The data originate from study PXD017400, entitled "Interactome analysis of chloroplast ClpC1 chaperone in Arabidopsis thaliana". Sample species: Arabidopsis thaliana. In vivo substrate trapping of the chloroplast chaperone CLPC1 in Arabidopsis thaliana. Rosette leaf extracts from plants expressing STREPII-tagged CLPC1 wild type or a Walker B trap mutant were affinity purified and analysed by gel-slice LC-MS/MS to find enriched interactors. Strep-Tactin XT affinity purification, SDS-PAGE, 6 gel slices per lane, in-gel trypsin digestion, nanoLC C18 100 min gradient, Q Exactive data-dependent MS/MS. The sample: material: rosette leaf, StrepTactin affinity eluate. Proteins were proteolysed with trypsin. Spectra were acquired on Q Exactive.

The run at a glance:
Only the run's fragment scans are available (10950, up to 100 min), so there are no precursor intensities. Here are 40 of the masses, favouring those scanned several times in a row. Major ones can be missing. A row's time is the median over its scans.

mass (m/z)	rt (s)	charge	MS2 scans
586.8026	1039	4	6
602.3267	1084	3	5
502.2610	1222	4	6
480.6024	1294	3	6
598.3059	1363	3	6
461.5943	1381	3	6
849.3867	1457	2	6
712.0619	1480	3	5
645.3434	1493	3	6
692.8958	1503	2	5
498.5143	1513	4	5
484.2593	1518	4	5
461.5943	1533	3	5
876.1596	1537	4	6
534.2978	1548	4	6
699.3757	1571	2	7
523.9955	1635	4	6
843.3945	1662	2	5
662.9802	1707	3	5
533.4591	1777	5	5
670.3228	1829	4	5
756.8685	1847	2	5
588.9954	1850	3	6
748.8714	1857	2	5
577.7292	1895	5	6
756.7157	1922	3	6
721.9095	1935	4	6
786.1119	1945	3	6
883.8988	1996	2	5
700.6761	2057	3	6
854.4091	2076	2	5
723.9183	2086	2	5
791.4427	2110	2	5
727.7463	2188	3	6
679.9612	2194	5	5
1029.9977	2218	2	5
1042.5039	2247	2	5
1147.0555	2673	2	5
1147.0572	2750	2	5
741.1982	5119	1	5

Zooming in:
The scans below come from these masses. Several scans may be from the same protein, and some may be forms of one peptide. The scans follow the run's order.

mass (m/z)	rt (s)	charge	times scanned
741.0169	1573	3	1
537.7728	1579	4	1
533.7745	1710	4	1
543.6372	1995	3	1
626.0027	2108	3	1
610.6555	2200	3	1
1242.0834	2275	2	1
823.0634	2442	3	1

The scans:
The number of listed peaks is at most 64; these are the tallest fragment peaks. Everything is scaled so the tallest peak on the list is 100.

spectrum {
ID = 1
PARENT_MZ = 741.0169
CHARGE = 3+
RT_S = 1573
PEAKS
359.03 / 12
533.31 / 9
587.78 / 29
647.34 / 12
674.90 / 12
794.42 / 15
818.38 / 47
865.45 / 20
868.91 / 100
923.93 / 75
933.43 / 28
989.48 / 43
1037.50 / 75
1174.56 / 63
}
Interpreted peaks: [(533.31, "y5"), (647.34, "y6"), (794.42, "y7"), (865.45, "y8"), (1037.50, "y10"), (1174.56, "y11"), (587.78, "y11++"), (818.38, "y15++"), (868.91, "y16++"), (989.48, "y18++"), (923.93, "y17-H2O++")]
Peptide candidates:
- ENLQTC(cam)STLHGDAFNSAISR 0.90

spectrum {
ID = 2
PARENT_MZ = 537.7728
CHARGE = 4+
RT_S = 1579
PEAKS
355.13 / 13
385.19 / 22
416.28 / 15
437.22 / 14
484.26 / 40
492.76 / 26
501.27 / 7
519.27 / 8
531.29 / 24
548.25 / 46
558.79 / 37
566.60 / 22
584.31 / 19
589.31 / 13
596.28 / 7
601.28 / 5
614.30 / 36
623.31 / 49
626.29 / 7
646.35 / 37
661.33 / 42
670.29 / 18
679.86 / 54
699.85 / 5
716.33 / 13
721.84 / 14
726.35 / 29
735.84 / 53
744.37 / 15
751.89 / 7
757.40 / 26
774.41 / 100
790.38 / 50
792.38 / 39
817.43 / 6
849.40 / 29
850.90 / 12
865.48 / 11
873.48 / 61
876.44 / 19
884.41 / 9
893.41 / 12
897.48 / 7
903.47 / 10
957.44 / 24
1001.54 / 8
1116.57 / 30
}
Interpreted peaks: [(646.35, "y5"), (774.41, "y6"), (873.48, "y7"), (1001.54, "y8"), (501.27, "y8++"), (1116.57, "y9"), (558.79, "y9++"), (623.31, "y10++"), (679.86, "y11++"), (744.37, "y12++"), (548.25, "b5"), (661.33, "b6"), (790.38, "b7"), (903.47, "b8"), (492.76, "y8-NH3++"), (614.30, "y10-H2O++")]
Peptide candidates:
- KGM(ox)SQLELEDQVQDDLKR 0.99

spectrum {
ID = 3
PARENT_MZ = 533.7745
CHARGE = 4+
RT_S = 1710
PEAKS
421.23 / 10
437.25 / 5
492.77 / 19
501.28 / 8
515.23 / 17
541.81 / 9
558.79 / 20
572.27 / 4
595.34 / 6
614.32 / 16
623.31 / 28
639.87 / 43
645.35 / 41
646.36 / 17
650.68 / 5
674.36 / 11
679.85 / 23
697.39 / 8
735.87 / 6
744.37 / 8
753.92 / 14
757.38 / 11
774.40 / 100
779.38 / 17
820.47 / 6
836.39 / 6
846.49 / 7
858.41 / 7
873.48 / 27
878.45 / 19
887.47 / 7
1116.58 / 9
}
Compared with scan 2, the neutral mass is about 15.99 Da lighter. Shared peaks include scan 2's y6, y7, y8++, y9, y9++, y10++, y11++ and y12++. Shifted by that mass: that scan's b6 to 645.35, b8 to 887.47.
Interpreted peaks: [(646.36, "y5"), (774.40, "y6"), (873.48, "y7"), (437.25, "y7++"), (501.28, "y8++"), (1116.58, "y9"), (558.79, "y9++"), (623.31, "y10++"), (679.85, "y11++"), (744.37, "y12++"), (645.35, "b6"), (887.47, "b8"), (757.38, "y6-NH3"), (492.77, "y8-NH3++"), (614.32, "y10-H2O++"), (735.87, "y12-NH3++"), (515.23, "b5-NH3")]
Peptide candidates:
- KGMSQLELEDQVQDDLKR 0.90

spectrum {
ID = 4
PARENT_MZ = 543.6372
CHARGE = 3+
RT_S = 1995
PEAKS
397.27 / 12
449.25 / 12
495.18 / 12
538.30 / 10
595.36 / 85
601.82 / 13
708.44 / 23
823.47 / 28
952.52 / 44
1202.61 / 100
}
Interpreted peaks: [(595.36, "y5"), (708.44, "y6"), (823.47, "y7"), (952.52, "y8"), (1202.61, "y10"), (601.82, "y10++"), (449.25, "internal LPTH")]
Peptide candidates:
- ILSLSYEDLPTHLK 0.90

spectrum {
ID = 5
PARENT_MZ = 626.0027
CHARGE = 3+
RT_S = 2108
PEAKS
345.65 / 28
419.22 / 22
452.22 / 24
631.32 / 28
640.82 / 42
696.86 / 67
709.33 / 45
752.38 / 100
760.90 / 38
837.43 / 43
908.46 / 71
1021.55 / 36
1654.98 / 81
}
Interpreted peaks: [(452.22, "y4"), (709.33, "y6"), (837.43, "y7"), (908.46, "y8"), (1021.55, "y9"), (696.86, "y12++"), (760.90, "y13++"), (631.32, "y11-H2O++"), (752.38, "y13-NH3++")]
Peptide candidates:
- ELLQLEELAKQEGYGR 0.90

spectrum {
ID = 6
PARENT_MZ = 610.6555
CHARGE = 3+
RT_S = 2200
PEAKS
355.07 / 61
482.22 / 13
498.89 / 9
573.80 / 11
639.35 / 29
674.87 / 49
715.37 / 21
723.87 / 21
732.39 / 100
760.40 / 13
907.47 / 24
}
Interpreted peaks: [(760.40, "y6"), (907.47, "y7"), (639.35, "y10++"), (674.87, "y11++"), (732.39, "y12++"), (482.22, "b5"), (573.80, "y9-H2O++"), (723.87, "y12-NH3++")]
Peptide candidates:
- (pyro)-QAALDALEKFQEEARK 0.90

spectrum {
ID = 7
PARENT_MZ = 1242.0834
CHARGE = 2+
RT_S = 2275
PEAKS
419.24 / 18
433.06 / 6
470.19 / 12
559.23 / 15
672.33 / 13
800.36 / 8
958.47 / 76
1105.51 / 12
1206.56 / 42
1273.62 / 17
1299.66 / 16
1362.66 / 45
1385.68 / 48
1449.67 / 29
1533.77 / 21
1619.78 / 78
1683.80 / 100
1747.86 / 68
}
Interpreted peaks: [(419.24, "y3"), (958.47, "y8"), (1105.51, "y9"), (1206.56, "y10"), (1362.66, "y12"), (1449.67, "y13"), (1683.80, "y15"), (559.23, "b6"), (672.33, "b7"), (1385.68, "y13-CH4SO"), (1619.78, "y15-CH4SO"), (1747.86, "y16-CH4SO"), (470.19, "b5-H2O")]
Peptide candidates:
- SAAEEALQSFSGVTM(ox)PNAEQPFR 0.90

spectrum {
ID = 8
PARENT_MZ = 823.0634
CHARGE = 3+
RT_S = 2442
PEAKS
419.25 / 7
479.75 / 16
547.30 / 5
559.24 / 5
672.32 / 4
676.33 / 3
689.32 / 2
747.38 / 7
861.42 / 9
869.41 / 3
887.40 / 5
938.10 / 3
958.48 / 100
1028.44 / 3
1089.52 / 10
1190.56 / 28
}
Compared with scan 7, this peptide measures about 15.98 Da lighter. Shared peaks include that scan's b6, b7 and y8. Shifted by that mass: that scan's y9 to 1089.52, y10 to 1190.56.
Interpreted peaks: [(547.30, "y4"), (676.33, "y5"), (747.38, "y6"), (861.42, "y7"), (958.48, "y8"), (479.75, "y8++"), (1089.52, "y9"), (1190.56, "y10"), (559.24, "b6"), (672.32, "b7"), (887.40, "b9"), (869.41, "b9-H2O")]
Peptide candidates:
- SAAEEALQSFSGVTMPNAEQPFR 0.90

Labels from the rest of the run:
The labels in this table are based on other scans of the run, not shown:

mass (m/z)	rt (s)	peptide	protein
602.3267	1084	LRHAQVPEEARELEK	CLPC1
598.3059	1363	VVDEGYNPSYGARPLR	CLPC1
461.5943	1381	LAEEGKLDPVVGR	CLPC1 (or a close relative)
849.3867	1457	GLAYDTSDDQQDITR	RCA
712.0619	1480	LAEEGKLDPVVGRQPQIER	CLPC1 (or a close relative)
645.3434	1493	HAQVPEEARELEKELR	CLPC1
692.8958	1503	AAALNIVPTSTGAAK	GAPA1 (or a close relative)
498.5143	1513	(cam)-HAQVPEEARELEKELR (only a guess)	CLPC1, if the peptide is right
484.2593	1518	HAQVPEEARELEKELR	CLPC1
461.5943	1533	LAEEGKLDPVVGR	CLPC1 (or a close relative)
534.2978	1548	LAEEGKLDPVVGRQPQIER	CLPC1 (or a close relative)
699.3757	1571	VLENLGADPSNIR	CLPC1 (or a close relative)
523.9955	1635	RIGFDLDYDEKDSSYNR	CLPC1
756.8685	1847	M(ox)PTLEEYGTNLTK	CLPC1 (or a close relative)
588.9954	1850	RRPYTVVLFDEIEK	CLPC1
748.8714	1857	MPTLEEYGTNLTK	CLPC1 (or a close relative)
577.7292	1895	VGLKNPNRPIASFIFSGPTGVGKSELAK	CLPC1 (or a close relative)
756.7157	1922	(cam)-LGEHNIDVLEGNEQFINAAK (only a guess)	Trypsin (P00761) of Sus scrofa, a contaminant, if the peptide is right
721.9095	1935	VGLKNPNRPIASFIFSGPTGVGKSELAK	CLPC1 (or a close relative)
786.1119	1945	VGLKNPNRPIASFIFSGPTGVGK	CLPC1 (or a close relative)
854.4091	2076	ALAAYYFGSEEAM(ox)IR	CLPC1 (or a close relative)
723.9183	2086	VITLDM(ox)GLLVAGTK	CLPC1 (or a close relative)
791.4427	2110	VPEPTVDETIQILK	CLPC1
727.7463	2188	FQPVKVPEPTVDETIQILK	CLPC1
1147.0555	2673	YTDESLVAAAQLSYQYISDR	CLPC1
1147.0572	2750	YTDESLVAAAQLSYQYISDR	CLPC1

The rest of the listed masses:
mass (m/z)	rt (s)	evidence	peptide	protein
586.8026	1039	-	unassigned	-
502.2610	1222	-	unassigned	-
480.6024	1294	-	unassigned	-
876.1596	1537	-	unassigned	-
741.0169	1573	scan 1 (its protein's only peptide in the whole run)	ENLQTC(cam)STLHGDAFNSAISR	hypothetical protein (A0A7G2EJF0) (rests on one peptide)
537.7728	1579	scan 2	KGM(ox)SQLELEDQVQDDLKR	At4g31480 (or a close relative)
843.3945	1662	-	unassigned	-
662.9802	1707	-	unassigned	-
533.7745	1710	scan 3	KGMSQLELEDQVQDDLKR	At4g31480 (or a close relative)
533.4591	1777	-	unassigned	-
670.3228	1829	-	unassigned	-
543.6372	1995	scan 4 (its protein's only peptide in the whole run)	ILSLSYEDLPTHLK	RPH8A (or a close relative) (rests on one peptide)
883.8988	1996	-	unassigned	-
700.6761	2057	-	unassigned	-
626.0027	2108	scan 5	ELLQLEELAKQEGYGR	TSN1
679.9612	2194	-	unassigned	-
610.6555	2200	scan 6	(pyro)-QAALDALEKFQEEARK	TSN1
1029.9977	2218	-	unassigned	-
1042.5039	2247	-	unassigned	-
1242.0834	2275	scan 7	SAAEEALQSFSGVTM(ox)PNAEQPFR	RBP47A
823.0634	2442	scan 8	SAAEEALQSFSGVTMPNAEQPFR	RBP47A
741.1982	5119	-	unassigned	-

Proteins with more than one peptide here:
- Scans 5 and 6: 2 peptides of Ribonuclease TUDOR 1 (TSN1, Q8VZG7). These scans cover residues 133-148 and 947-962 of its 991 residues.